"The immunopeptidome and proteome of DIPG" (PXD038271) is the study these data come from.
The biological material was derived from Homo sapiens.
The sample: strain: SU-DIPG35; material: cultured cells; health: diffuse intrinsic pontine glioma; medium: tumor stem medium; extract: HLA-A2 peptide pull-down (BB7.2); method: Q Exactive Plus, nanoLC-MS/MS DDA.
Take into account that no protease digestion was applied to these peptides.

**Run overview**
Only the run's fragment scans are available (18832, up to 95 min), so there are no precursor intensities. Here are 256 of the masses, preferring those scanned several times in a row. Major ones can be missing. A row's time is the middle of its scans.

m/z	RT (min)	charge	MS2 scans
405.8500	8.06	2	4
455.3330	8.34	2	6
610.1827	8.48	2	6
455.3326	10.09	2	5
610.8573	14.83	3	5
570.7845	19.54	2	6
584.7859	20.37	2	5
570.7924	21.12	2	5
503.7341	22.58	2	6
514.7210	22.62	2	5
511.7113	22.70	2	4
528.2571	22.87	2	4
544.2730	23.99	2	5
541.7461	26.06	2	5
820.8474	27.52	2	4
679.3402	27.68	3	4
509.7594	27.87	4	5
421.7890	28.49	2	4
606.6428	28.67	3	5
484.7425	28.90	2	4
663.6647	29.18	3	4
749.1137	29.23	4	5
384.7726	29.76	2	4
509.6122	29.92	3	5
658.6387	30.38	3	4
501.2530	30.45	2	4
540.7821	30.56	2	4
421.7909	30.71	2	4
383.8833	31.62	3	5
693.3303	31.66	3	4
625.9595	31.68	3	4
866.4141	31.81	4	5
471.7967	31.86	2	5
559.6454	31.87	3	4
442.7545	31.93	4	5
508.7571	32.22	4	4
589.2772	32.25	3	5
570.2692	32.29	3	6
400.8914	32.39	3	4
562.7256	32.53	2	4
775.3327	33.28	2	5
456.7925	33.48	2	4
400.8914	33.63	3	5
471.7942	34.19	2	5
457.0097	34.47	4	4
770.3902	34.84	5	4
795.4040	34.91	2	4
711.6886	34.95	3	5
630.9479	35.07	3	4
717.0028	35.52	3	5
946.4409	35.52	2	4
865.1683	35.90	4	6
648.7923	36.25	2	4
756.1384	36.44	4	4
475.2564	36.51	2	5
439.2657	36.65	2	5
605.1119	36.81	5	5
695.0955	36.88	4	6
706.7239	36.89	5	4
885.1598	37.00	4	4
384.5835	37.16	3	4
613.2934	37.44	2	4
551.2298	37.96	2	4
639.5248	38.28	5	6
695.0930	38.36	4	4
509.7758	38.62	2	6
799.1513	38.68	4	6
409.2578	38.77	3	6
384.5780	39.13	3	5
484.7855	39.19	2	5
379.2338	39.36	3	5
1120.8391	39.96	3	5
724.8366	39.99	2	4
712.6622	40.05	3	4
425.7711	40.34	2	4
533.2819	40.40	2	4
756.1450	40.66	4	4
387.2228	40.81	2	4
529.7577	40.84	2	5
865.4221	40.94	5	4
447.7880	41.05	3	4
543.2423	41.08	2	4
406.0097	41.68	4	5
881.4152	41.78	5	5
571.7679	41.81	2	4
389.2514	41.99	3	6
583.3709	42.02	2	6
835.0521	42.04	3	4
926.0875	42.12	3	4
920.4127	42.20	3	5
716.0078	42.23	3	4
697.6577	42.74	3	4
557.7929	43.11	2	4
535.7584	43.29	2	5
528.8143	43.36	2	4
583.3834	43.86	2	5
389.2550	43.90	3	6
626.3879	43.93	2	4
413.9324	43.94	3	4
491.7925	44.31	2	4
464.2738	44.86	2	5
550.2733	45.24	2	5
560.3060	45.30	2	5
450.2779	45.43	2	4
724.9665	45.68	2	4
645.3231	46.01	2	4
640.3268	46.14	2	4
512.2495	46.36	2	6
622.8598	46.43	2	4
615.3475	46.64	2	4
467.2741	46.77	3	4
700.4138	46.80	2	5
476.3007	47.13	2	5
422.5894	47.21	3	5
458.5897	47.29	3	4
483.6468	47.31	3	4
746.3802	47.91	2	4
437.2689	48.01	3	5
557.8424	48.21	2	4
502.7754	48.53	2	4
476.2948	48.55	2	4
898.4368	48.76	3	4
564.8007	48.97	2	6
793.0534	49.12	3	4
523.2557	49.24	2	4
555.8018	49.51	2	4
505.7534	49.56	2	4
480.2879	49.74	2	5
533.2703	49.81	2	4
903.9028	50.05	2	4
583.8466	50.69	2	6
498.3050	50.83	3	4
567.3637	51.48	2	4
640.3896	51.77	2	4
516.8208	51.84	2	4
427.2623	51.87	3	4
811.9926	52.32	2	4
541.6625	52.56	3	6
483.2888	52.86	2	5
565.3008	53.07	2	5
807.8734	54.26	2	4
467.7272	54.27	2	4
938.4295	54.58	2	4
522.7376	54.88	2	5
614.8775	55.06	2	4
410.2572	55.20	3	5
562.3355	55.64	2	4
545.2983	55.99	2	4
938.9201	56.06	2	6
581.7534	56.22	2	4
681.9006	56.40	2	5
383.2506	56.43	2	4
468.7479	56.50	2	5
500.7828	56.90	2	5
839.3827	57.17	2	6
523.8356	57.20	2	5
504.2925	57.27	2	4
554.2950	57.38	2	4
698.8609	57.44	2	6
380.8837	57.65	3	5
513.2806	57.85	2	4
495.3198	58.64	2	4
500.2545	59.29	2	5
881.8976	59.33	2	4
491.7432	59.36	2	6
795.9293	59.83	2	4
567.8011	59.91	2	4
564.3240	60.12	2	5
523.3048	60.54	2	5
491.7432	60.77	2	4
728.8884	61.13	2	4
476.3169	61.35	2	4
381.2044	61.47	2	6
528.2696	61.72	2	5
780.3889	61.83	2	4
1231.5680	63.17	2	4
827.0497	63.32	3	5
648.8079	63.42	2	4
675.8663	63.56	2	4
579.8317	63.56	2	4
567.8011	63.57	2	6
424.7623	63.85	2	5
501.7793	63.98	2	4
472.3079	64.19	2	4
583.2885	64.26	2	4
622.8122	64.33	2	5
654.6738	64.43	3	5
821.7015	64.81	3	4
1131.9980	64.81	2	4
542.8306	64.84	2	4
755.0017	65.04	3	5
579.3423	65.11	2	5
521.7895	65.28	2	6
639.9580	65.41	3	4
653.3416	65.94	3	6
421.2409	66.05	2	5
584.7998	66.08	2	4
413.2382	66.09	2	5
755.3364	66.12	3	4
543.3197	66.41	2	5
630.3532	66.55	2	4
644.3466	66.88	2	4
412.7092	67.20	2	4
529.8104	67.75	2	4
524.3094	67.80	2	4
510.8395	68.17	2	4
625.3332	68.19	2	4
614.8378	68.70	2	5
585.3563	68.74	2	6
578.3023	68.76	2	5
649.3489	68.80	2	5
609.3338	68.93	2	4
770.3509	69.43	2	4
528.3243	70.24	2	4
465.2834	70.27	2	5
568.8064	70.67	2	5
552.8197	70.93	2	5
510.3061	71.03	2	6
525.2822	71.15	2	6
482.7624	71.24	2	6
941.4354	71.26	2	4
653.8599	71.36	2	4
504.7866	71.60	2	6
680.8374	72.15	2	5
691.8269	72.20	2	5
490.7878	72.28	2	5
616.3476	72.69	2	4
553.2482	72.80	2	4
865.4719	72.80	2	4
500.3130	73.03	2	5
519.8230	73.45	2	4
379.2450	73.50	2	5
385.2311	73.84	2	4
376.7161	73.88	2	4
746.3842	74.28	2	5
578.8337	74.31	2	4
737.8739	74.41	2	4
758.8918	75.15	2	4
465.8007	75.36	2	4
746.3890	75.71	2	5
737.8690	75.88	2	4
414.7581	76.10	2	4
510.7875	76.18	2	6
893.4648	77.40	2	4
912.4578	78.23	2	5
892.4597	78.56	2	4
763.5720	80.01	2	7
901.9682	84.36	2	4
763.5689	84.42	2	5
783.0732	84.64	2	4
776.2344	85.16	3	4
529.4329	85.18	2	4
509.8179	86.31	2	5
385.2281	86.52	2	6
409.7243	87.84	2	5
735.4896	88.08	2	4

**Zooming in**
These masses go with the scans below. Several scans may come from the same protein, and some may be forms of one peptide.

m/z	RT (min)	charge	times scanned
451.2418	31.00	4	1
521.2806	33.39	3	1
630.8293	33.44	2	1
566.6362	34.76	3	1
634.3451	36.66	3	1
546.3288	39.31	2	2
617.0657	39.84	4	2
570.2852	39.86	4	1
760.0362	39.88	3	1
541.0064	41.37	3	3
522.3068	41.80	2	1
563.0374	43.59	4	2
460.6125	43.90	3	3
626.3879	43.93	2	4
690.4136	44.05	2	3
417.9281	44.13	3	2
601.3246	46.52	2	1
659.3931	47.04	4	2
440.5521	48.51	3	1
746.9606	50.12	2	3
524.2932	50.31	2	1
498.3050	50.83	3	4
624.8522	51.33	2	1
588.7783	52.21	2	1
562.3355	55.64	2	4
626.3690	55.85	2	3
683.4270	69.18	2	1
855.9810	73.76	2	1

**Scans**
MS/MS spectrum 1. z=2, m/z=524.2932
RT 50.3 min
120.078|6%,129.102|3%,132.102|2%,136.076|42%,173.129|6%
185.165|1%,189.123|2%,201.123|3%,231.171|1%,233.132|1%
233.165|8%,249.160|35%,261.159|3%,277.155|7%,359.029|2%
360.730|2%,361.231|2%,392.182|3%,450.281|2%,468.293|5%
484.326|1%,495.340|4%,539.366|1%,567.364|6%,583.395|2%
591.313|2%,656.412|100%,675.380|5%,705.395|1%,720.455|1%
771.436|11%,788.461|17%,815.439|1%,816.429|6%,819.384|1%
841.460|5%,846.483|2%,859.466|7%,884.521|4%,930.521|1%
Assignment: YLDPRITVA
Estimated probability: 99%
Alternatives: none close
From: DNA topoisomerase 1 (TOP1, P11387)
Interpreted peaks: 656.412 is y6+, 136.076 is immonium Y, 249.160 is a2+, 771.436 is y7+, 859.466 is b7+, 277.155 is b2+, 173.129 is internal TV-CO, 567.364 is internal PRITV, 468.293 is internal PRIT, 841.460 is b7-H2O+, 884.521 is y8+, 392.182 is b3+, 201.123 is internal TV, 189.123 is y2+

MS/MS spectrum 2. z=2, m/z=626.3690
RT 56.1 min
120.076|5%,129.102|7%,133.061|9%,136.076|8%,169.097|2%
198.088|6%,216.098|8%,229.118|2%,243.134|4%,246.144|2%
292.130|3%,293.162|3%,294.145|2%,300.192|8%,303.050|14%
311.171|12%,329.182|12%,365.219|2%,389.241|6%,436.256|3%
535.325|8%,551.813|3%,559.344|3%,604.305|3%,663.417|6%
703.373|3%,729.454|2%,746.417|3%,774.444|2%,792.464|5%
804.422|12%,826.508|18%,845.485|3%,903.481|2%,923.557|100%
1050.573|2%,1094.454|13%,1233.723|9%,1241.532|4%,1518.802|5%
Assignment: QSLPPGLAVKEL
Estimated probability: 99%
Alternatives: none close
From: Large ribosomal subunit protein eL38 (RPL38, P63173)
Interpreted peaks: 923.557 is y9+, 826.508 is y8+, 311.171 is b3-H2O+, 329.182 is b3+, 535.325 is internal PPGLAV, 216.098 is b2+, 198.088 is b2-H2O+, 389.241 is y3+, 243.134 is y2-H2O+, 559.344 is y5+, 746.417 is b8-H2O+, 436.256 is internal PPGLA, 845.485 is b9-H2O+, 551.813 is b11-H2O++, 729.454 is y7+, 365.219 is internal LPPG

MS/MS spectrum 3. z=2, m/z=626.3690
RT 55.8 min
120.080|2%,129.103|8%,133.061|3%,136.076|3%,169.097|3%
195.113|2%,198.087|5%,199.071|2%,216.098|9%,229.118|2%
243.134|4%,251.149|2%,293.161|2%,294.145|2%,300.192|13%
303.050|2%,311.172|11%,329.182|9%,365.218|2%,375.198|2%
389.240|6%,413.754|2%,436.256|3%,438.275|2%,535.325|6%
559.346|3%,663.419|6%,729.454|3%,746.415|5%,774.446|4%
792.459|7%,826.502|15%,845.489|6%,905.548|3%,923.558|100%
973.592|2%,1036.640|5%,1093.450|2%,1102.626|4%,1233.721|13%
Same precursor as scan 2 and at about the same time. Shared peaks include that scan's b2+, b3+, y3+, y5+, y7+, y8+ and y9+.
Assignment: QSLPPGLAVKEL
Estimated probability: 99%
Alternatives: none close
From: Large ribosomal subunit protein eL38 (RPL38, P63173)
Interpreted peaks: 923.558 is y9+, 826.502 is y8+, 311.172 is b3-H2O+, 329.182 is b3+, 216.098 is b2+, 389.240 is y3+, 535.325 is internal PPGLAV, 845.489 is b9-H2O+, 198.087 is b2-H2O+, 1036.640 is y10+, 746.415 is b8-H2O+, 243.134 is y2-H2O+, 1102.626 is b11-H2O+, 729.454 is y7+, 905.548 is y9-H2O+, 436.256 is internal PPGLA, 559.346 is y5+, 413.754 is y8++, 365.218 is internal LPPG, 973.592 is b10-H2O+, 195.113 is internal PP, 199.071 is b2-NH3+

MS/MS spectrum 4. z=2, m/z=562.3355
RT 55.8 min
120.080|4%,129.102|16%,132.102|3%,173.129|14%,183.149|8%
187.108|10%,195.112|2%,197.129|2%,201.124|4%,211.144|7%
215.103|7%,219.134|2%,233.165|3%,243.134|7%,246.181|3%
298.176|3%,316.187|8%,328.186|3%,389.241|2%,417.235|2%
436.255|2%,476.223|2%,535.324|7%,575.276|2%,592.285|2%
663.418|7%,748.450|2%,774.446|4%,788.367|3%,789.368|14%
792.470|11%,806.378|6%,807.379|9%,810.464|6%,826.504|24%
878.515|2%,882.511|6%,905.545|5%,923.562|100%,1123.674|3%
Compared with scan 2, the neutral mass is about 128.07 Da lighter. The peaks in common include scan 2's y3+, y8+ and y9+.
Assignment: SLPPGLAVKEL
Estimated probability: 90%
Alternatives: none close
From: Large ribosomal subunit protein eL38 (RPL38, P63173)
Interpreted peaks: 923.562 is y9+, 826.504 is y8+, 173.129 is a2+, 183.149 is internal LP-CO, 243.134 is y2-H2O+, 535.324 is internal PPGLAV, 211.144 is internal LP, 905.545 is y9-H2O+, 201.124 is b2+, 1123.674 is precursor+, 132.102 is y1+, 298.176 is b3+, 436.255 is internal PPGLA, 389.241 is y3+, 195.112 is internal PP

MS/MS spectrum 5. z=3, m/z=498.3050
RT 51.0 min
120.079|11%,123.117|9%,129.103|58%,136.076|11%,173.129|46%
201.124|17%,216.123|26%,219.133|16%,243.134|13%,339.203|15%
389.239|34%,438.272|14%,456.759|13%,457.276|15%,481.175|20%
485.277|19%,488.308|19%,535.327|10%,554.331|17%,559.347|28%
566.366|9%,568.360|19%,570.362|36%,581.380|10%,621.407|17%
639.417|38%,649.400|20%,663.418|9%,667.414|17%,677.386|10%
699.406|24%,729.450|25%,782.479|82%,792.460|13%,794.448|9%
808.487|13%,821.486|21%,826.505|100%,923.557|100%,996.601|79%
Against scan 2, this peptide measures about 241.17 Da heavier. Recurring here: scan 2's y3+, y5+, y7+, y8+ and y9+. Shifted by that mass: that scan's b2+ to 457.276 (b4+ here), b3+ to 570.362 (b5+ here).
Assignment: LKQSLPPGLAVKEL
Estimated probability: 98%
Alternatives: none close
From: Large ribosomal subunit protein eL38 (RPL38, P63173)
Interpreted peaks: 826.505 is y8+, 923.557 is y9+, 173.129 is internal SL-CO, 639.417 is a6+, 570.362 is b5+, 389.239 is y3+, 559.347 is y5+, 729.450 is y7+, 821.486 is b8+, 649.400 is b6-H2O+, 488.308 is y4+, 201.124 is internal SL, 667.414 is b6+, 339.203 is internal PGLA, 457.276 is b4+, 438.272 is internal PGLAV, 243.134 is y2-H2O+, 808.487 is y8-H2O+, 535.327 is internal PPGLAV, 566.366 is internal PGLAVK

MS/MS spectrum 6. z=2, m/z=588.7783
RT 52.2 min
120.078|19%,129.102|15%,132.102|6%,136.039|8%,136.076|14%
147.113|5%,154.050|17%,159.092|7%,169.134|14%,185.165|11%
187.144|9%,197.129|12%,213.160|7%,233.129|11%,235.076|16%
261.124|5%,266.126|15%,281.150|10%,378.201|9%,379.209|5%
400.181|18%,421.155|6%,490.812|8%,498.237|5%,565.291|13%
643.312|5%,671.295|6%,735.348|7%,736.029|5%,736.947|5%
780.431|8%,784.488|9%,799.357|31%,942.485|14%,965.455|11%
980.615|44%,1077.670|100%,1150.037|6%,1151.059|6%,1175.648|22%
Assignment: SM(ox)WLHQPYV
Estimated probability: 99%
Alternatives: none close
From: Cyclin-dependent kinase 2-interacting protein (CINP, Q9BW66)
Interpreted peaks: 799.357 is b6+, 400.181 is b6++, 235.076 is b2+, 136.076 is immonium Y, 942.485 is y7+, 565.291 is internal WLHQ, 281.150 is y2+, 378.201 is y3+, 159.092 is immonium W, 671.295 is b5+, 421.155 is b3+, 643.312 is y5+, 379.209 is internal LHQ

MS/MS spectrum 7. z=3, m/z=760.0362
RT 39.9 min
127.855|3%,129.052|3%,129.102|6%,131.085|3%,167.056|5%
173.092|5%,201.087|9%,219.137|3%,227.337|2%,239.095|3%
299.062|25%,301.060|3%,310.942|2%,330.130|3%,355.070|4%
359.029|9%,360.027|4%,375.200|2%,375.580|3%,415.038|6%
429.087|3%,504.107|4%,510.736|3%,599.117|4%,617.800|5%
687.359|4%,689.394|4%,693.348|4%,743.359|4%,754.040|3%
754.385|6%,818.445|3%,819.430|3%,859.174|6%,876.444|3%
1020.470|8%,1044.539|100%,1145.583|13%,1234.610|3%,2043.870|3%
Assignment: AEEAKTFDQLTPEESKERLG
Estimated probability: 90%
Alternatives: none close
From: Calumenin (CALU, O43852)
Interpreted peaks: 1044.539 is y9+, 1145.583 is y10+, 201.087 is b2+, 1020.470 is b9+, 617.800 is b11++, 173.092 is a2+, 689.394 is y6+, 693.348 is y18+++, 754.040 is precursor-H2O+++, 818.445 is y7+, 1234.610 is b11+, 330.130 is b3+, 510.736 is b9++

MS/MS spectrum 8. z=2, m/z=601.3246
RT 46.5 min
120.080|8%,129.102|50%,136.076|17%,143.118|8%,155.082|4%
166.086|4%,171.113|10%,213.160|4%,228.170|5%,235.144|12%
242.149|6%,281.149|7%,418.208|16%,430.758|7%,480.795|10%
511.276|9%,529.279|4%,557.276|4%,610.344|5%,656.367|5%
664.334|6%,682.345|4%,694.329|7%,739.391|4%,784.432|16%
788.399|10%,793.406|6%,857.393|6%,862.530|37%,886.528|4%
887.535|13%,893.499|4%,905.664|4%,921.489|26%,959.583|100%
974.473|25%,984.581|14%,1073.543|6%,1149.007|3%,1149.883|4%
Assignment: KVWAEAVHYV
Estimated probability: 99%
Alternatives: none close
From: Inhibitor of nuclear factor kappa-B kinase subunit alpha (CHUK, O15111)
Interpreted peaks: 921.489 is b8+, 974.473 is y8+, 136.076 is immonium Y, 784.432 is b7+, 418.208 is y3+, 788.399 is y7+, 281.149 is y2+, 1073.543 is y9+, 228.170 is b2+, 893.499 is a8+

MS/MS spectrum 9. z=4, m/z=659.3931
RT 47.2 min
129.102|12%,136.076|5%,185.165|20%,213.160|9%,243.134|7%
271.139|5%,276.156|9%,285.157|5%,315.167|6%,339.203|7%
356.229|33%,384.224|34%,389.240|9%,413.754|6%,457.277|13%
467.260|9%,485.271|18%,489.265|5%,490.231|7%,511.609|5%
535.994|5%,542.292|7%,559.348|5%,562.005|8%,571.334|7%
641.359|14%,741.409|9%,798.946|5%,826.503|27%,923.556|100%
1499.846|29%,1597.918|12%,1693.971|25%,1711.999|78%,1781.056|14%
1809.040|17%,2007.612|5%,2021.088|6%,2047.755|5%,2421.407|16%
Relative to scan 5, the neutral mass is about 1141.65 Da heavier. Recurring here: scan 5's y3+, y5+, y8+ and y9+. Shifted by that mass: that scan's b5+ to 1711.999 (b15+ here), b6+ to 1809.040 (b16+ here).
Assignment: VITDKEKAEKLKQSLPPGLAVKEL
Estimated probability: 60%
Alternatives: none close
From: Large ribosomal subunit protein eL38 (RPL38, P63173), if the peptide is right
Interpreted peaks: 923.556 is y9+, 1711.999 is b15+, 826.503 is y8+, 1693.971 is b15-H2O+, 185.165 is a2+, 1809.040 is b16+, 1781.056 is a16+, 457.277 is internal KEKA, 213.160 is b2+, 389.240 is y3+, 339.203 is internal PGLA, 571.334 is b15+++, 243.134 is y2-H2O+, 413.754 is y8++, 559.348 is y5+

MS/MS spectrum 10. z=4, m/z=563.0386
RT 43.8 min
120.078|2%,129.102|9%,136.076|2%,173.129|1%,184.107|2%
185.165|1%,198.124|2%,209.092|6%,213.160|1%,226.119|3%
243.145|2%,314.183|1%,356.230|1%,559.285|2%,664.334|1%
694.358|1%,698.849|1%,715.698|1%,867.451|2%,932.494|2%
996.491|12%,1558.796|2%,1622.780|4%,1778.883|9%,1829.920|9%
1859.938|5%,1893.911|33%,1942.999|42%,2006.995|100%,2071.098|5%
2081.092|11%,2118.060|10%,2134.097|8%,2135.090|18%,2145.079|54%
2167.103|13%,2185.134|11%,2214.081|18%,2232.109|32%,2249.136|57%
Assignment: NKIDRPEAISEERLREM(ox)F
Estimated probability: 90%
Alternatives: none close
From: Small COPII coat GTPase SAR1B (SAR1B, Q9Y6B6)
Interpreted peaks: 2006.995 is y16+, 2249.136 is precursor+, 1942.999 is y16-CH4SO+, 1893.911 is y15+, 2135.090 is y17+, 996.491 is y7+, 2118.060 is y17-NH3+, 1829.920 is y15-CH4SO+, 1778.883 is y14+, 2071.098 is y17-CH4SO+, 1622.780 is y13+, 226.119 is b2-NH3+, 932.494 is y7-CH4SO+, 243.145 is b2+, 867.451 is y6+, 356.230 is b3+, 698.849 is y11++, 314.183 is b5++

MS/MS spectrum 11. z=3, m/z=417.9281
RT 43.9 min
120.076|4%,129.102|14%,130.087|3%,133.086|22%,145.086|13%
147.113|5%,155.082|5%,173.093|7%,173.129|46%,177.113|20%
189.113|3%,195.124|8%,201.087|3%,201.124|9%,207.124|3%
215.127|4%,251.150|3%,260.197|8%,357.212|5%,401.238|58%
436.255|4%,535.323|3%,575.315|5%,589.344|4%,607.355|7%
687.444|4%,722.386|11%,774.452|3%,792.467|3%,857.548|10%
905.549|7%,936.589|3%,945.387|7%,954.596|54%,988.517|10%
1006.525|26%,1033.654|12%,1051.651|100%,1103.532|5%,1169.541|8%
Relative to scan 4, this peptide measures about 128.11 Da heavier. Shared peaks include scan 4's b2+. Shifted by that mass: that scan's y8+ to 954.596 (y9+ here), y9+ to 1051.651 (y10+ here).
Assignment: SLPPGLAVKELK
Estimated probability: 99%
Alternatives: none close
From: Large ribosomal subunit protein eL38 (RPL38, P63173)
Interpreted peaks: 1051.651 is y10+, 954.596 is y9+, 173.129 is a2+, 129.102 is y1-H2O+, 857.548 is y8+, 201.124 is b2+, 195.124 is y3++, 260.197 is y2+, 357.212 is internal VKE, 147.113 is y1+, 155.082 is internal PG, 687.444 is y6+, 436.255 is internal PPGLA, 130.087 is y1-NH3+, 936.589 is y9-H2O+, 535.323 is internal PPGLAV

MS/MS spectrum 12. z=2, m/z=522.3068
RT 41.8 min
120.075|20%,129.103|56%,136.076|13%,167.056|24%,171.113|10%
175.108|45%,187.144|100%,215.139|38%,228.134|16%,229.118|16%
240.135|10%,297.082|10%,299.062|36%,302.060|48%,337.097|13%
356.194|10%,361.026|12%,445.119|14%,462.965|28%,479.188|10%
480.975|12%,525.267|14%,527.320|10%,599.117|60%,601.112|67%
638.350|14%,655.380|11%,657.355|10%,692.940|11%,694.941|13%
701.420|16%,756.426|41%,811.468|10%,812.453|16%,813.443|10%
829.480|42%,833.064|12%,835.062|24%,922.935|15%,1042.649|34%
Assignment: TLQKEGVIGV
Estimated probability: 99%
Alternatives: none close
From: SUN domain-containing protein 2 (SUN2, Q9UH99)
Interpreted peaks: 187.144 is a2+, 175.108 is y2+, 829.480 is y8+, 756.426 is b7+, 215.139 is b2+, 812.453 is y8-NH3+, 701.420 is y7+, 657.355 is b6+, 811.468 is y8-H2O+

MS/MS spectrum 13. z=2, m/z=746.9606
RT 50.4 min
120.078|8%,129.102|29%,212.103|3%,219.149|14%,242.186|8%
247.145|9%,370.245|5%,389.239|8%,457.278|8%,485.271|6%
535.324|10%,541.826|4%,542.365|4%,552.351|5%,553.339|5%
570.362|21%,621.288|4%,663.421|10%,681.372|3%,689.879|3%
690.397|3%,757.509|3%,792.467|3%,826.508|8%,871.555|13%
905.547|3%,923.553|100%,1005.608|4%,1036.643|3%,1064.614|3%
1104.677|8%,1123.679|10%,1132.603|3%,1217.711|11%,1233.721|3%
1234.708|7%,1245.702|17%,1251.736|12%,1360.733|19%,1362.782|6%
The same neutral mass as scan 5, in a different charge state. The peaks in common include that scan's b4+, b5+, y3+, y8+ and y9+.
Assignment: LKQSLPPGLAVKEL
Estimated probability: 99%
Alternatives: none close
From: Large ribosomal subunit protein eL38 (RPL38, P63173)
Interpreted peaks: 923.553 is y9+, 570.362 is b5+, 1251.736 is y12+, 535.324 is internal PPGLAV, 1123.679 is y11+, 242.186 is b2+, 389.239 is y3+, 826.508 is y8+, 457.278 is b4+, 1104.677 is b11+, 1234.708 is y12-NH3+, 552.351 is b5-H2O+, 370.245 is b3+, 553.339 is b5-NH3+, 542.365 is a5+, 1005.608 is b10+, 1036.643 is y10+, 905.547 is y9-H2O+, 1233.721 is y12-H2O+

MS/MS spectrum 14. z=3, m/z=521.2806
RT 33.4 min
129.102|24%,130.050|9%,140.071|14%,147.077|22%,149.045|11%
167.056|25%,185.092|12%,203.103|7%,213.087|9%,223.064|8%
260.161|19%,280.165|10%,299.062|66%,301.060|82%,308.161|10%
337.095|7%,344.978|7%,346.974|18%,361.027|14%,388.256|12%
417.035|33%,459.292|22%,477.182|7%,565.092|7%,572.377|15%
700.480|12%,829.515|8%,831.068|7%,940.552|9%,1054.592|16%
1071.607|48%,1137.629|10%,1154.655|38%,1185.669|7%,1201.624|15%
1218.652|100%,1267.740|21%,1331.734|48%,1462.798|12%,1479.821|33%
Assignment: ETIM(ox)NQEKLAKLQ
Estimated probability: 99%
Alternatives: none close
From: Transcription factor BTF3 (BTF3, P20290)
Interpreted peaks: 1218.652 is y10+, 1071.607 is y9+, 1331.734 is y11+, 1154.655 is y10-CH4SO+, 459.292 is y4+, 147.077 is y1+, 1267.740 is y11-CH4SO+, 260.161 is y2+, 1054.592 is y9-NH3+, 572.377 is y5+, 1201.624 is y10-NH3+, 388.256 is y3+, 213.087 is b2-H2O+, 940.552 is y8-NH3+, 130.050 is y1-NH3+, 829.515 is y7+, 203.103 is a2+

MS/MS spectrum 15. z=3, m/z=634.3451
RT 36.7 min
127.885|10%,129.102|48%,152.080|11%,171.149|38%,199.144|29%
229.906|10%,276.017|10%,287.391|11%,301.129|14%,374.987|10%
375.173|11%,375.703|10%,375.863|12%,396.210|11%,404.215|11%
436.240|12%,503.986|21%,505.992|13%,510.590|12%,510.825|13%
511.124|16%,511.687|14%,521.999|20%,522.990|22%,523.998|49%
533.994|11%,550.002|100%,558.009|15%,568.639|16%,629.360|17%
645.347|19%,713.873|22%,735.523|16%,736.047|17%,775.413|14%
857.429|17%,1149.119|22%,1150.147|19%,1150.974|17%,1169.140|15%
Assignment: VVLYHYVAVNNPKKQE
Estimated probability: 90%
Alternatives: none close
From: Dolichyl-diphosphooligosaccharide--protein glycosyltransferase subunit 4 (OST4, P0C6T2)
Interpreted peaks: 171.149 is a2+, 199.144 is b2+, 713.873 is y12++, 645.347 is y11++, 629.360 is y5+, 775.413 is b6+, 404.215 is y3+

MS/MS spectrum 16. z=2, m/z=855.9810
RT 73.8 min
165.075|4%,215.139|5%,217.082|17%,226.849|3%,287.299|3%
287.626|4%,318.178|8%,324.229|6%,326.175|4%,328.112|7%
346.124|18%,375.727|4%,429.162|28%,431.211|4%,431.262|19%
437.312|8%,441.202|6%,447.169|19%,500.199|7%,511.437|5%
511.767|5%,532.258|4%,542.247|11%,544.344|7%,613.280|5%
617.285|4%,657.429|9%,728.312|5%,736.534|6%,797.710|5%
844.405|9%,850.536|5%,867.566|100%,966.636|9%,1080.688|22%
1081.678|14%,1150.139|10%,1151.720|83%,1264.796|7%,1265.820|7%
Assignment: TDETIANVPILILGNK
Estimated probability: 99%
Alternatives: none close
From: Small COPII coat GTPase SAR1B (SAR1B, Q9Y6B6)
Interpreted peaks: 867.566 is y8+, 1151.720 is y11+, 429.162 is b4-H2O+, 1080.688 is y10+, 431.262 is y4+, 447.169 is b4+, 346.124 is b3+, 217.082 is b2+, 542.247 is b5-H2O+, 657.429 is y6+, 844.405 is b8+, 966.636 is y9+, 318.178 is y3+, 437.312 is internal PILI, 544.344 is y5+, 1264.796 is y12+, 328.112 is b3-H2O+, 324.229 is internal PIL, 613.280 is b6-H2O+, 850.536 is y8-NH3+, 728.312 is b7-NH3+, 215.139 is internal TI

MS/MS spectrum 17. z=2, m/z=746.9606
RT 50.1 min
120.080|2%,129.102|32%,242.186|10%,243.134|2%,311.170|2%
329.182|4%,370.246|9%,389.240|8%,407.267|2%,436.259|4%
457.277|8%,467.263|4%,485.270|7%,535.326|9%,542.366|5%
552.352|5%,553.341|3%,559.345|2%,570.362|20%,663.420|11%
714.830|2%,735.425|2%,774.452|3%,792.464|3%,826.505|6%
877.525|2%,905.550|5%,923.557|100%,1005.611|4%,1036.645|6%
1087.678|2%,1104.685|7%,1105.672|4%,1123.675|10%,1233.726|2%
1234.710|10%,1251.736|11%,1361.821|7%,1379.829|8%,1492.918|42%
Same precursor as scan 13 and at about the same time. Recurring here: scan 13's b10+, b11+, y3+, y8+, y9+, y10+, y11+ and y12+.
Assignment: LKQSLPPGLAVKEL
Estimated probability: 99%
Alternatives: none close
From: Large ribosomal subunit protein eL38 (RPL38, P63173)
Interpreted peaks: 923.557 is y9+, 1492.918 is precursor+, 570.362 is b5+, 1251.736 is y12+, 242.186 is b2+, 1234.710 is y12-NH3+, 1123.675 is y11+, 370.246 is b3+, 535.326 is internal PPGLAV, 457.277 is b4+, 1379.829 is y13+, 389.240 is y3+, 1104.685 is b11+, 1361.821 is b13+, 826.505 is y8+, 1036.645 is y10+, 542.366 is a5+, 552.352 is b5-H2O+, 905.550 is y9-H2O+, 436.259 is internal PPGLA, 1005.611 is b10+, 1105.672 is y11-H2O+, 329.182 is internal QSL, 553.341 is b5-NH3+, 311.170 is internal QSL-H2O, 1233.726 is y12-H2O+, 559.345 is y5+, 243.134 is y2-H2O+

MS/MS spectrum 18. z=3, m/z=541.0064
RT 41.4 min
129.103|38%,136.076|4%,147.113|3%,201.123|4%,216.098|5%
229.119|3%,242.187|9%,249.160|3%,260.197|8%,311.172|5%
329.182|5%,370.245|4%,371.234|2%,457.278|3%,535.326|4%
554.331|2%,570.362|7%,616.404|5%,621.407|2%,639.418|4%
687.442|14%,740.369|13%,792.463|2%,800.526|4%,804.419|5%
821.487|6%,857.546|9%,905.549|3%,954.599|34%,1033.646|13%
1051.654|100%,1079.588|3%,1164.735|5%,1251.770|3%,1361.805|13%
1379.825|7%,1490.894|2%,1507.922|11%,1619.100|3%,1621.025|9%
Compared with scan 13, the neutral mass is about 128.09 Da heavier. Recurring here: scan 13's b2+, b3+, b4+ and b5+. Shifted by that mass: scan 13's y8+ to 954.599 (y9+ here), y9+ to 1051.654 (y10+ here), y10+ to 1164.735 (y11+ here), y11+ to 1251.770 (y12+ here), y12+ to 1379.825 (y13+ here).
Assignment: LKQSLPPGLAVKELK
Estimated probability: 99%
Alternatives: none close
From: Large ribosomal subunit protein eL38 (RPL38, P63173)
Interpreted peaks: 1051.654 is y10+, 129.103 is y1-H2O+, 954.599 is y9+, 687.442 is y6+, 1033.646 is y10-H2O+, 1361.805 is b13+, 1507.922 is y14+, 857.546 is y8+, 242.187 is b2+, 260.197 is y2+, 570.362 is b5+, 1379.825 is y13+, 821.487 is b8+, 311.172 is internal QSL-H2O, 616.404 is y5+, 329.182 is internal QSL, 1164.735 is y11+, 216.098 is internal QS, 201.123 is internal SL, 535.326 is precursor-NH3+++, 370.245 is b3+, 800.526 is y7+, 147.113 is y1+, 1251.770 is y12+, 457.278 is b4+, 1490.894 is y14-NH3+

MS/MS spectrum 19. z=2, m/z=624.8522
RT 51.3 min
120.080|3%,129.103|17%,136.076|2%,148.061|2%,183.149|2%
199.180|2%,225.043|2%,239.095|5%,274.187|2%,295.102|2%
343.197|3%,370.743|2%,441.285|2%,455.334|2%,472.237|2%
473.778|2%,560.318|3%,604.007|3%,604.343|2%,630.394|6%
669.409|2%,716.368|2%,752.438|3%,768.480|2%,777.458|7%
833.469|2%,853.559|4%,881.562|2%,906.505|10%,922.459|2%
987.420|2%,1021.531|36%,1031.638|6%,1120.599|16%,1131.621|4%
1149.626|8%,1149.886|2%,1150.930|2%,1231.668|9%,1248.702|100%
Assignment: KVDEFSGVLRV
Estimated probability: 99%
Alternatives: none close
From: Sacsin (SACS, Q9NZJ4)
Interpreted peaks: 1248.702 is precursor+, 1021.531 is y9+, 1120.599 is y10+, 906.505 is y8+, 777.458 is y7+, 630.394 is y6+, 1131.621 is b10+, 343.197 is b3+, 120.080 is immonium F, 274.187 is y2+, 472.237 is b4+

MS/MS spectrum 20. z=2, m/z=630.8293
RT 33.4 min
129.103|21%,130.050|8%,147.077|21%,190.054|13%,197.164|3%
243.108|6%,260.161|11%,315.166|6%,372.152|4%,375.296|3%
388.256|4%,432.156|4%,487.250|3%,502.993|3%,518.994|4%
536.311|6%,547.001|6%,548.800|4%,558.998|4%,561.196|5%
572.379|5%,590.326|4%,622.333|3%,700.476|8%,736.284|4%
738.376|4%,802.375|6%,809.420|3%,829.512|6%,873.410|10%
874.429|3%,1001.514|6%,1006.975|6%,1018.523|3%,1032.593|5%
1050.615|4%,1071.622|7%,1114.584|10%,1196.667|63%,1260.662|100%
Against scan 14, the neutral mass is about 301.18 Da lighter. The peaks in common include that scan's y1+, y2+, y3+, y5+, y7+ and y9+.
Assignment: (ac)-M(ox)NQEKLAKLQ
Estimated probability: 99%
Alternatives: none close
From: Transcription factor BTF3 (BTF3, P20290) (or a close relative)
Interpreted peaks: 1260.662 is precursor+, 147.077 is y1+, 190.054 is b1+, 260.161 is y2+, 1114.584 is b9+, 873.410 is b7+, 130.050 is y1-NH3+, 700.476 is y6+, 1071.622 is y9+, 536.311 is y9++, 829.512 is y7+, 802.375 is b6+, 1001.514 is b8+, 572.379 is y5+, 561.196 is b4+, 388.256 is y3+, 738.376 is b6-CH4SO+, 372.152 is internal NQE, 548.800 is b9-H2O++, 432.156 is b3+, 809.420 is b7-CH4SO+

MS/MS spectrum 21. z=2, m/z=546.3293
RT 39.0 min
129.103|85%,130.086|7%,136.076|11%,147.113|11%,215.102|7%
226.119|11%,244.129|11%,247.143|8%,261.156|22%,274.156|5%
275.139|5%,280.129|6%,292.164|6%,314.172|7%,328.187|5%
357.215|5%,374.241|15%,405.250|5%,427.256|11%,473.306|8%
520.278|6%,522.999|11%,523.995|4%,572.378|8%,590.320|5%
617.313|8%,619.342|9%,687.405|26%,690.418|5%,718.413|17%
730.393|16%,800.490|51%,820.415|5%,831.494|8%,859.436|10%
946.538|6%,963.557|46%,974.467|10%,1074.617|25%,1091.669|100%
Assignment: KYIDVVINK
Estimated probability: 99%
Alternatives: none close
From: KH domain-containing, RNA-binding, signal transduction-associated protein 3 (KHDRBS3, O75525)
Interpreted peaks: 129.103 is y1-H2O+, 800.490 is y7+, 963.557 is y8+, 687.405 is y6+, 261.156 is y2+, 718.413 is b6+, 374.241 is y3+, 136.076 is immonium Y, 427.256 is internal IDVV, 147.113 is y1+, 244.129 is y2-NH3+, 619.342 is b5+, 473.306 is y4+, 831.494 is b7+, 572.378 is y5+, 130.086 is y1-NH3+, 215.102 is internal DV, 314.172 is internal DVV, 292.164 is b2+, 520.278 is b4+, 946.538 is y8-NH3+, 405.250 is b3+, 328.187 is internal IDV, 274.156 is b2-H2O+, 357.215 is y3-NH3+, 690.418 is a6+, 275.139 is b2-NH3+

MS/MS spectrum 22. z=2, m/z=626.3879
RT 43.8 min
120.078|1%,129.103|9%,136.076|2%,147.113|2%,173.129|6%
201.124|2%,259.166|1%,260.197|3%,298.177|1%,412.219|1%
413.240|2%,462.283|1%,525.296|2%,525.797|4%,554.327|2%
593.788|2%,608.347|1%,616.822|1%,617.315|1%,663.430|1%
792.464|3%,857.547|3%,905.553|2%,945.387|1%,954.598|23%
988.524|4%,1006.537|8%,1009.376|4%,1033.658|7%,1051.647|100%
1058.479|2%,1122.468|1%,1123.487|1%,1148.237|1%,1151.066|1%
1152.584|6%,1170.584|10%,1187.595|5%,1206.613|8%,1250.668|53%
Same neutral mass as scan 11, at another charge and at about the same time. The peaks in common include scan 11's b2+, y1+, y2+, y8+, y9+ and y10+.
Assignment: SLPPGLAVKELK
Estimated probability: 90%
Alternatives: none close
From: Large ribosomal subunit protein eL38 (RPL38, P63173)
Interpreted peaks: 1051.647 is y10+, 954.598 is y9+, 129.103 is y1-H2O+, 173.129 is a2+, 260.197 is y2+, 857.547 is y8+, 201.124 is b2+, 147.113 is y1+, 298.177 is b3+

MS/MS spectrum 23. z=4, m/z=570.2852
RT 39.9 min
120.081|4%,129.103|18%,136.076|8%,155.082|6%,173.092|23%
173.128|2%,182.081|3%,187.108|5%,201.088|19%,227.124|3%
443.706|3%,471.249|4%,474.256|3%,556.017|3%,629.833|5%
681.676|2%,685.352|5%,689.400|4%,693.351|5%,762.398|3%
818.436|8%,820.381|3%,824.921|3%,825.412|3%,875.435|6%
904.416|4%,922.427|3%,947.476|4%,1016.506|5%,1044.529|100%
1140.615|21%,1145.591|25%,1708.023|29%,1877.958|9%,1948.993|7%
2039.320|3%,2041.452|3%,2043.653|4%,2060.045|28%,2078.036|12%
Same neutral mass as scan 7, in a different charge state and at about the same time. Shared peaks include that scan's b2+, y6+, y7+, y9+ and y18+++.
Assignment: AEEAKTFDQLTPEESKERLG
Estimated probability: 99%
Alternatives: none close
From: Calumenin (CALU, O43852)
Interpreted peaks: 1044.529 is y9+, 173.092 is a2+, 201.088 is b2+, 2078.036 is y18+, 1877.958 is y16+, 818.436 is y7+, 1948.993 is y17+, 875.435 is y15++, 693.351 is y18+++, 685.352 is y12-NH3++, 629.833 is y11++, 120.081 is immonium F, 947.476 is y8+, 689.400 is y6+

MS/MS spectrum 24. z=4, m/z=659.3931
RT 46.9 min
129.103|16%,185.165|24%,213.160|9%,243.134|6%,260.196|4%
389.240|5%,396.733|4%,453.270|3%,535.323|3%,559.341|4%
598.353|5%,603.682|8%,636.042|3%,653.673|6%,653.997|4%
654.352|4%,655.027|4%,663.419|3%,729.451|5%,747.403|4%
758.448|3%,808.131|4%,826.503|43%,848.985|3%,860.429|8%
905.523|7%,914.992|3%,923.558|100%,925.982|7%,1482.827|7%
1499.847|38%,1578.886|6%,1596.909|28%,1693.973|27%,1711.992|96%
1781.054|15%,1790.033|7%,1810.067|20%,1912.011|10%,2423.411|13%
Relative to scan 13, the neutral mass is about 1141.64 Da heavier. The peaks in common include that scan's y3+, y8+ and y9+. Moved by the same mass: scan 13's b5+ to 1711.992 (b15+ here).
Assignment: VITDKEKAEKLKQSLPPGLAVKEL
Estimated probability: 90%
Alternatives: none close
From: Large ribosomal subunit protein eL38 (RPL38, P63173)
Interpreted peaks: 923.558 is y9+, 1711.992 is b15+, 826.503 is y8+, 1693.973 is b15-H2O+, 185.165 is a2+, 213.160 is b2+, 603.682 is b16+++, 243.134 is y2-H2O+, 729.451 is y7+, 389.240 is y3+, 559.341 is y5+, 808.131 is y22+++, 636.042 is b17+++, 535.323 is internal PPGLAV, 453.270 is y9-H2O++

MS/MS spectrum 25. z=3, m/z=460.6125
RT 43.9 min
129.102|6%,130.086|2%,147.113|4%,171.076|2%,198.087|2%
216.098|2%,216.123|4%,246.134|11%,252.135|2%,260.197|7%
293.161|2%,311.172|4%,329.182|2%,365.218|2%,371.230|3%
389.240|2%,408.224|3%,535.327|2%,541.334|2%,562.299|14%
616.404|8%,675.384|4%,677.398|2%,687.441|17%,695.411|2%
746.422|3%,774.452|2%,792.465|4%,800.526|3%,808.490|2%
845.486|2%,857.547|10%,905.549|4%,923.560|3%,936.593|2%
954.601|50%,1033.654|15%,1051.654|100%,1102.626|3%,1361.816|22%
Against scan 11, this peptide measures about 128.05 Da heavier. The peaks in common include that scan's y1+, y2+, y6+, y8+, y9+ and y10+. Moved by the same mass: scan 11's b2+ to 329.182 (b3+ here).
Assignment: QSLPPGLAVKELK
Estimated probability: 99%
Alternatives: none close
From: Large ribosomal subunit protein eL38 (RPL38, P63173)
Interpreted peaks: 1051.654 is y10+, 954.601 is y9+, 687.441 is y6+, 562.299 is b6-H2O+, 857.547 is y8+, 616.404 is y5+, 260.197 is y2+, 129.102 is y1-H2O+, 311.172 is b3-H2O+, 675.384 is b7-H2O+, 147.113 is y1+, 746.422 is b8-H2O+, 800.526 is y7+, 1102.626 is b11-H2O+, 408.224 is b4-H2O+, 371.230 is y3-H2O+, 198.087 is b2-H2O+, 936.593 is y9-H2O+, 216.098 is b2+, 130.086 is y1-NH3+, 365.218 is internal LPPG, 329.182 is b3+, 389.240 is y3+, 535.327 is internal PPGLAV, 252.135 is internal PPG, 845.486 is b9-H2O+

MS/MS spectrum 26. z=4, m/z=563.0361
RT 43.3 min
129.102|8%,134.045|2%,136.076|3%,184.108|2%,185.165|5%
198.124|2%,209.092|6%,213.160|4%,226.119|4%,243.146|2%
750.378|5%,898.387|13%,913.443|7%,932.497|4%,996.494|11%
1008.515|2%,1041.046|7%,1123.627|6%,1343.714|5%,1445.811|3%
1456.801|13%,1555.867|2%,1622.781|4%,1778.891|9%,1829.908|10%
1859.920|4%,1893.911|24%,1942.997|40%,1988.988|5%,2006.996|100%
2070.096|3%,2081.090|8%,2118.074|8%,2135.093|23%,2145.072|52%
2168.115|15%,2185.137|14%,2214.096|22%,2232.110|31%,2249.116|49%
Same precursor as scan 10. The peaks in common include scan 10's b2+, y7+, y13+, y14+, y15+, y16+ and y17+.
Assignment: NKIDRPEAISEERLREM(ox)F
Estimated probability: 90%
Alternatives: none close
From: Small COPII coat GTPase SAR1B (SAR1B, Q9Y6B6)
Interpreted peaks: 2006.996 is y16+, 1942.997 is y16-CH4SO+, 1893.911 is y15+, 2135.093 is y17+, 996.494 is y7+, 1829.908 is y15-CH4SO+, 1778.891 is y14+, 2118.074 is y17-NH3+, 750.378 is precursor+++, 1988.988 is y16-H2O+, 226.119 is b2-NH3+, 932.497 is y7-CH4SO+, 1622.781 is y13+, 243.146 is b2+

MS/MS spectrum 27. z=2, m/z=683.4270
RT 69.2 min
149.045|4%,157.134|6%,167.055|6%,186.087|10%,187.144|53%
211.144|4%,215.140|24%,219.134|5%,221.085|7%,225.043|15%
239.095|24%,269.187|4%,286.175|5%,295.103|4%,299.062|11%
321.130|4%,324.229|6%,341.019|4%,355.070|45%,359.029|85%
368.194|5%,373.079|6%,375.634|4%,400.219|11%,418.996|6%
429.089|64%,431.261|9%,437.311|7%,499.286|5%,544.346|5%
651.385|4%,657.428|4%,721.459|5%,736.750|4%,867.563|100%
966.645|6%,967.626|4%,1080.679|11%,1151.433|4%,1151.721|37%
Compared with scan 16, the neutral mass is about 345.11 Da lighter. The peaks in common include scan 16's y4+, y5+, y6+, y8+, y9+, y10+ and y11+. Shifted by that mass: that scan's b8+ to 499.286 (b5+ here).
Assignment: TIANVPILILGNK
Estimated probability: 99%
Alternatives: none close
From: Small COPII coat GTPase SAR1B (SAR1B, Q9Y6B6)
Interpreted peaks: 867.563 is y8+, 187.144 is a2+, 1151.721 is y11+, 215.140 is b2+, 1080.679 is y10+, 400.219 is b4+, 186.087 is internal AN, 431.261 is y4+, 437.311 is internal PILI, 324.229 is internal PIL, 966.645 is y9+, 544.346 is y5+, 286.175 is b3+, 499.286 is b5+, 657.428 is y6+, 211.144 is internal PI

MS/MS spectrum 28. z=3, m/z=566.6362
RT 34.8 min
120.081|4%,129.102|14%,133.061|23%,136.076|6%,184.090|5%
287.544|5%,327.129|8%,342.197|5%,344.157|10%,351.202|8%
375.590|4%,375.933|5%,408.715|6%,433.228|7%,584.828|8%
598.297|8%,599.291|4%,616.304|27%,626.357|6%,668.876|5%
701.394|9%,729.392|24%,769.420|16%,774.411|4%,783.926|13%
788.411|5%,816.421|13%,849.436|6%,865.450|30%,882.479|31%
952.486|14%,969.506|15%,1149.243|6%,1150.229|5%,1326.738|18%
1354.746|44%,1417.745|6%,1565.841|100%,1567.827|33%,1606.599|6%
Assignment: SSRTPSISPVRVSPNN
Estimated probability: 90%
Alternatives: none close
From: Catenin delta-2 (CTNND2, Q9UQB3)
Interpreted peaks: 1565.841 is b15+, 1354.746 is b13+, 882.479 is y8+, 865.450 is y8-NH3+, 616.304 is b6+, 729.392 is b7+, 133.061 is y1+, 969.506 is y9+, 952.486 is y9-NH3+, 816.421 is b8+, 344.157 is y3+, 701.394 is a7+, 584.828 is b11++, 327.129 is y3-NH3+, 598.297 is b6-H2O+, 433.228 is y8-NH3++, 408.715 is b8++, 668.876 is b13-H2O++

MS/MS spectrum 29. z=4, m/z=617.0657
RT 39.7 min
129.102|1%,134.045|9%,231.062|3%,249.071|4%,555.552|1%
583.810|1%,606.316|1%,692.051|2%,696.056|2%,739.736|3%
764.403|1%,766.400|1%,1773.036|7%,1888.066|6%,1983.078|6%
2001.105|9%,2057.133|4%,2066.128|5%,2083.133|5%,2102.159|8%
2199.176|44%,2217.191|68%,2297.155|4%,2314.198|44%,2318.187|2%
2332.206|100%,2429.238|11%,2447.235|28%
Assignment: (ac)-SEADGLRQRRPLRPQVVTDDD
Estimated probability: 90%
Alternatives: none close
From: Adipocyte plasma membrane-associated protein (APMAP, Q9HDC9)
Interpreted peaks: 2332.206 is b20+, 2217.191 is b19+, 2314.198 is b20-H2O+, 2199.176 is b19-H2O+, 134.045 is y1+, 2001.105 is b17+, 2102.159 is b18+, 1983.078 is b17-H2O+, 249.071 is y2+, 231.062 is y2-H2O+, 739.736 is b19+++, 2318.187 is y20-H2O+, 606.316 is b10++

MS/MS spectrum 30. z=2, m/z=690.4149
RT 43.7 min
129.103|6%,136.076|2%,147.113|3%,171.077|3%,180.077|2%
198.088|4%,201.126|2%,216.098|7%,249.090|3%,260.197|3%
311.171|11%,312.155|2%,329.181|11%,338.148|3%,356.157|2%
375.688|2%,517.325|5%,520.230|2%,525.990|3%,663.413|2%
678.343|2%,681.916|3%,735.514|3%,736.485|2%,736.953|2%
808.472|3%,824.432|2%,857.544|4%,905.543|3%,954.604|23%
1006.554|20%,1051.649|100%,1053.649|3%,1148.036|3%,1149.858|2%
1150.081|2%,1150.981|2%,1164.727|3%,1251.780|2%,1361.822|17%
The same neutral mass as scan 25, in a different charge state and at about the same time. The peaks in common include scan 25's b2+, b3+, y1+, y2+, y8+, y9+ and y10+.
Assignment: QSLPPGLAVKELK
Estimated probability: 99%
Alternatives: none close
From: Large ribosomal subunit protein eL38 (RPL38, P63173)
Interpreted peaks: 1051.649 is y10+, 954.604 is y9+, 329.181 is b3+, 311.171 is b3-H2O+, 216.098 is b2+, 129.103 is y1-H2O+, 857.544 is y8+, 198.088 is b2-H2O+, 1164.727 is y11+, 147.113 is y1+, 260.197 is y2+, 1251.780 is y12+, 312.155 is b3-NH3+

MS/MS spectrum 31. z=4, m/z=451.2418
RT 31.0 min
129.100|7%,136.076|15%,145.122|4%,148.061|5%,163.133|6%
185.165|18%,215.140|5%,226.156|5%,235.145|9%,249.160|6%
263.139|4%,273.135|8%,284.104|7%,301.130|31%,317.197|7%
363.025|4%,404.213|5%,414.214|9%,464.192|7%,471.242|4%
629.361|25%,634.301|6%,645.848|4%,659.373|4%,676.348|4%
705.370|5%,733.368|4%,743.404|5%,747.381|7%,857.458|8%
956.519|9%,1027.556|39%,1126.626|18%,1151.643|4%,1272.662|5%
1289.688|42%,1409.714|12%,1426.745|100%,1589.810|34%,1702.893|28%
Against scan 15, this peptide measures about 99.08 Da lighter. The peaks in common include scan 15's y3+ and y5+. Shifted by that mass: that scan's b6+ to 676.348 (b5+ here).
Assignment: VLYHYVAVNNPKKQE
Estimated probability: 99%
Alternatives: none close
From: Dolichyl-diphosphooligosaccharide--protein glycosyltransferase subunit 4 (OST4, P0C6T2)
Interpreted peaks: 1426.745 is y12+, 1289.688 is y11+, 1027.556 is y9+, 1589.810 is y13+, 301.130 is internal YH, 1702.893 is y14+, 629.361 is y5+, 185.165 is a2+, 1126.626 is y10+, 136.076 is immonium Y, 1409.714 is y12-NH3+, 235.145 is internal YV-CO, 414.214 is internal LYH, 956.519 is y8+, 273.135 is internal YH-CO, 857.458 is y7+, 464.192 is internal YHY, 743.404 is y6+, 1272.662 is y11-NH3+, 226.156 is internal PK, 148.061 is y1+, 404.213 is y3+, 705.370 is y12-NH3++, 676.348 is b5+, 263.139 is internal YV

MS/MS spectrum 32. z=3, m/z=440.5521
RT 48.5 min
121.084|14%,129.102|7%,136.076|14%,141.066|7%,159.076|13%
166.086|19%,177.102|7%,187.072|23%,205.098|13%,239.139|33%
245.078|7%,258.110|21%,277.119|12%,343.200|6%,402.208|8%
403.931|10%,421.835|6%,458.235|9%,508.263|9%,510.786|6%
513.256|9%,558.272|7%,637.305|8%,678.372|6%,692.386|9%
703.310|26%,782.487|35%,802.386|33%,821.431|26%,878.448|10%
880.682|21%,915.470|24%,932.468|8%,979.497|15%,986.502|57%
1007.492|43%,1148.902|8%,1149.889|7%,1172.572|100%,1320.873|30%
Assignment: FGEALVRHDEF
Estimated probability: 99%
Alternatives: none close
From: Calumenin (CALU, O43852)
Interpreted peaks: 1172.572 is y10+, 986.502 is y8+, 1007.492 is b9-H2O+, 802.386 is y6+, 703.310 is y5+, 915.470 is y7+, 187.072 is internal GE, 258.110 is internal GEA, 166.086 is y1+, 159.076 is internal GE-CO, 205.098 is b2+, 277.119 is y2-H2O+, 458.235 is y7++, 508.263 is internal VRHD, 513.256 is b9++, 245.078 is internal DE, 558.272 is y9++, 177.102 is a2+

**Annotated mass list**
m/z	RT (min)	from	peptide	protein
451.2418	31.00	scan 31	VLYHYVAVNNPKKQE	OST4
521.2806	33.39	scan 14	ETIM(ox)NQEKLAKLQ	BTF3
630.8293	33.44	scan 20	(ac)-M(ox)NQEKLAKLQ	BTF3 (or a close relative)
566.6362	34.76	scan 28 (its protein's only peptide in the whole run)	SSRTPSISPVRVSPNN	CTNND2 (rests on one peptide)
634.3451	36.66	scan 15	VVLYHYVAVNNPKKQE	OST4
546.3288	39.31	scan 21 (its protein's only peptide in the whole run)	KYIDVVINK	KHDRBS3 (rests on one peptide)
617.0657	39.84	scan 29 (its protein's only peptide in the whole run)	(ac)-SEADGLRQRRPLRPQVVTDDD	APMAP (rests on one peptide)
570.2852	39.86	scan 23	AEEAKTFDQLTPEESKERLG	CALU
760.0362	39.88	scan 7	AEEAKTFDQLTPEESKERLG	CALU
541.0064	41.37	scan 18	LKQSLPPGLAVKELK	RPL38
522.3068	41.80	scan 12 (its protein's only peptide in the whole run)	TLQKEGVIGV	SUN2 (rests on one peptide)
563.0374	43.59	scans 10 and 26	NKIDRPEAISEERLREM(ox)F	SAR1B
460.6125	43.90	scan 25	QSLPPGLAVKELK	RPL38
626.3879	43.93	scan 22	SLPPGLAVKELK	RPL38
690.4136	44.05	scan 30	QSLPPGLAVKELK	RPL38
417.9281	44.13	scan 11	SLPPGLAVKELK	RPL38
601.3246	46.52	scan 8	KVWAEAVHYV	CHUK
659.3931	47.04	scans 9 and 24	VITDKEKAEKLKQSLPPGLAVKEL	RPL38
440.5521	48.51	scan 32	FGEALVRHDEF	CALU
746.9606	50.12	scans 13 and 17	LKQSLPPGLAVKEL	RPL38
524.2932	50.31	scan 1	YLDPRITVA	TOP1
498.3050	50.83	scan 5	LKQSLPPGLAVKEL	RPL38
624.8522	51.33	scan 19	KVDEFSGVLRV	SACS
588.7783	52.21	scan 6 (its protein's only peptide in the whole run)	SM(ox)WLHQPYV	CINP (rests on one peptide)
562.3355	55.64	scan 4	SLPPGLAVKEL	RPL38
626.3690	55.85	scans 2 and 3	QSLPPGLAVKEL	RPL38
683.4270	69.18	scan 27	TIANVPILILGNK	SAR1B
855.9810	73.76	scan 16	TDETIANVPILILGNK	SAR1B

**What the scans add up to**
- Scans 2, 3, 4, 5, 11, 13, 17, 18, 22, 24, 25 and 30: 7 peptides of Large ribosomal subunit protein eL38 (RPL38, P63173). These scans cover residues 46-70 of its 70 residues. Scan 9 may belong here too.
- Scans 7, 23 and 32: 2 peptides of Calumenin (CALU, O43852). These scans cover residues 55-74 and 305-315 of its 315 residues.
- Scans 10, 16, 26 and 27: 3 peptides of Small COPII coat GTPase SAR1B (SAR1B, Q9Y6B6). These scans cover residues 120-151 of its 198 residues.
- Scans 14 and 20: 2 peptides of Transcription factor BTF3 (BTF3, P20290). These scans cover residues 47-59 of its 206 residues. 1 of the peptides could also come from a close relative.
- Scans 15 and 31: 2 peptides of Dolichyl-diphosphooligosaccharide--protein glycosyltransferase subunit 4 (OST4, P0C6T2). These scans cover residues 22-37 of its 37 residues.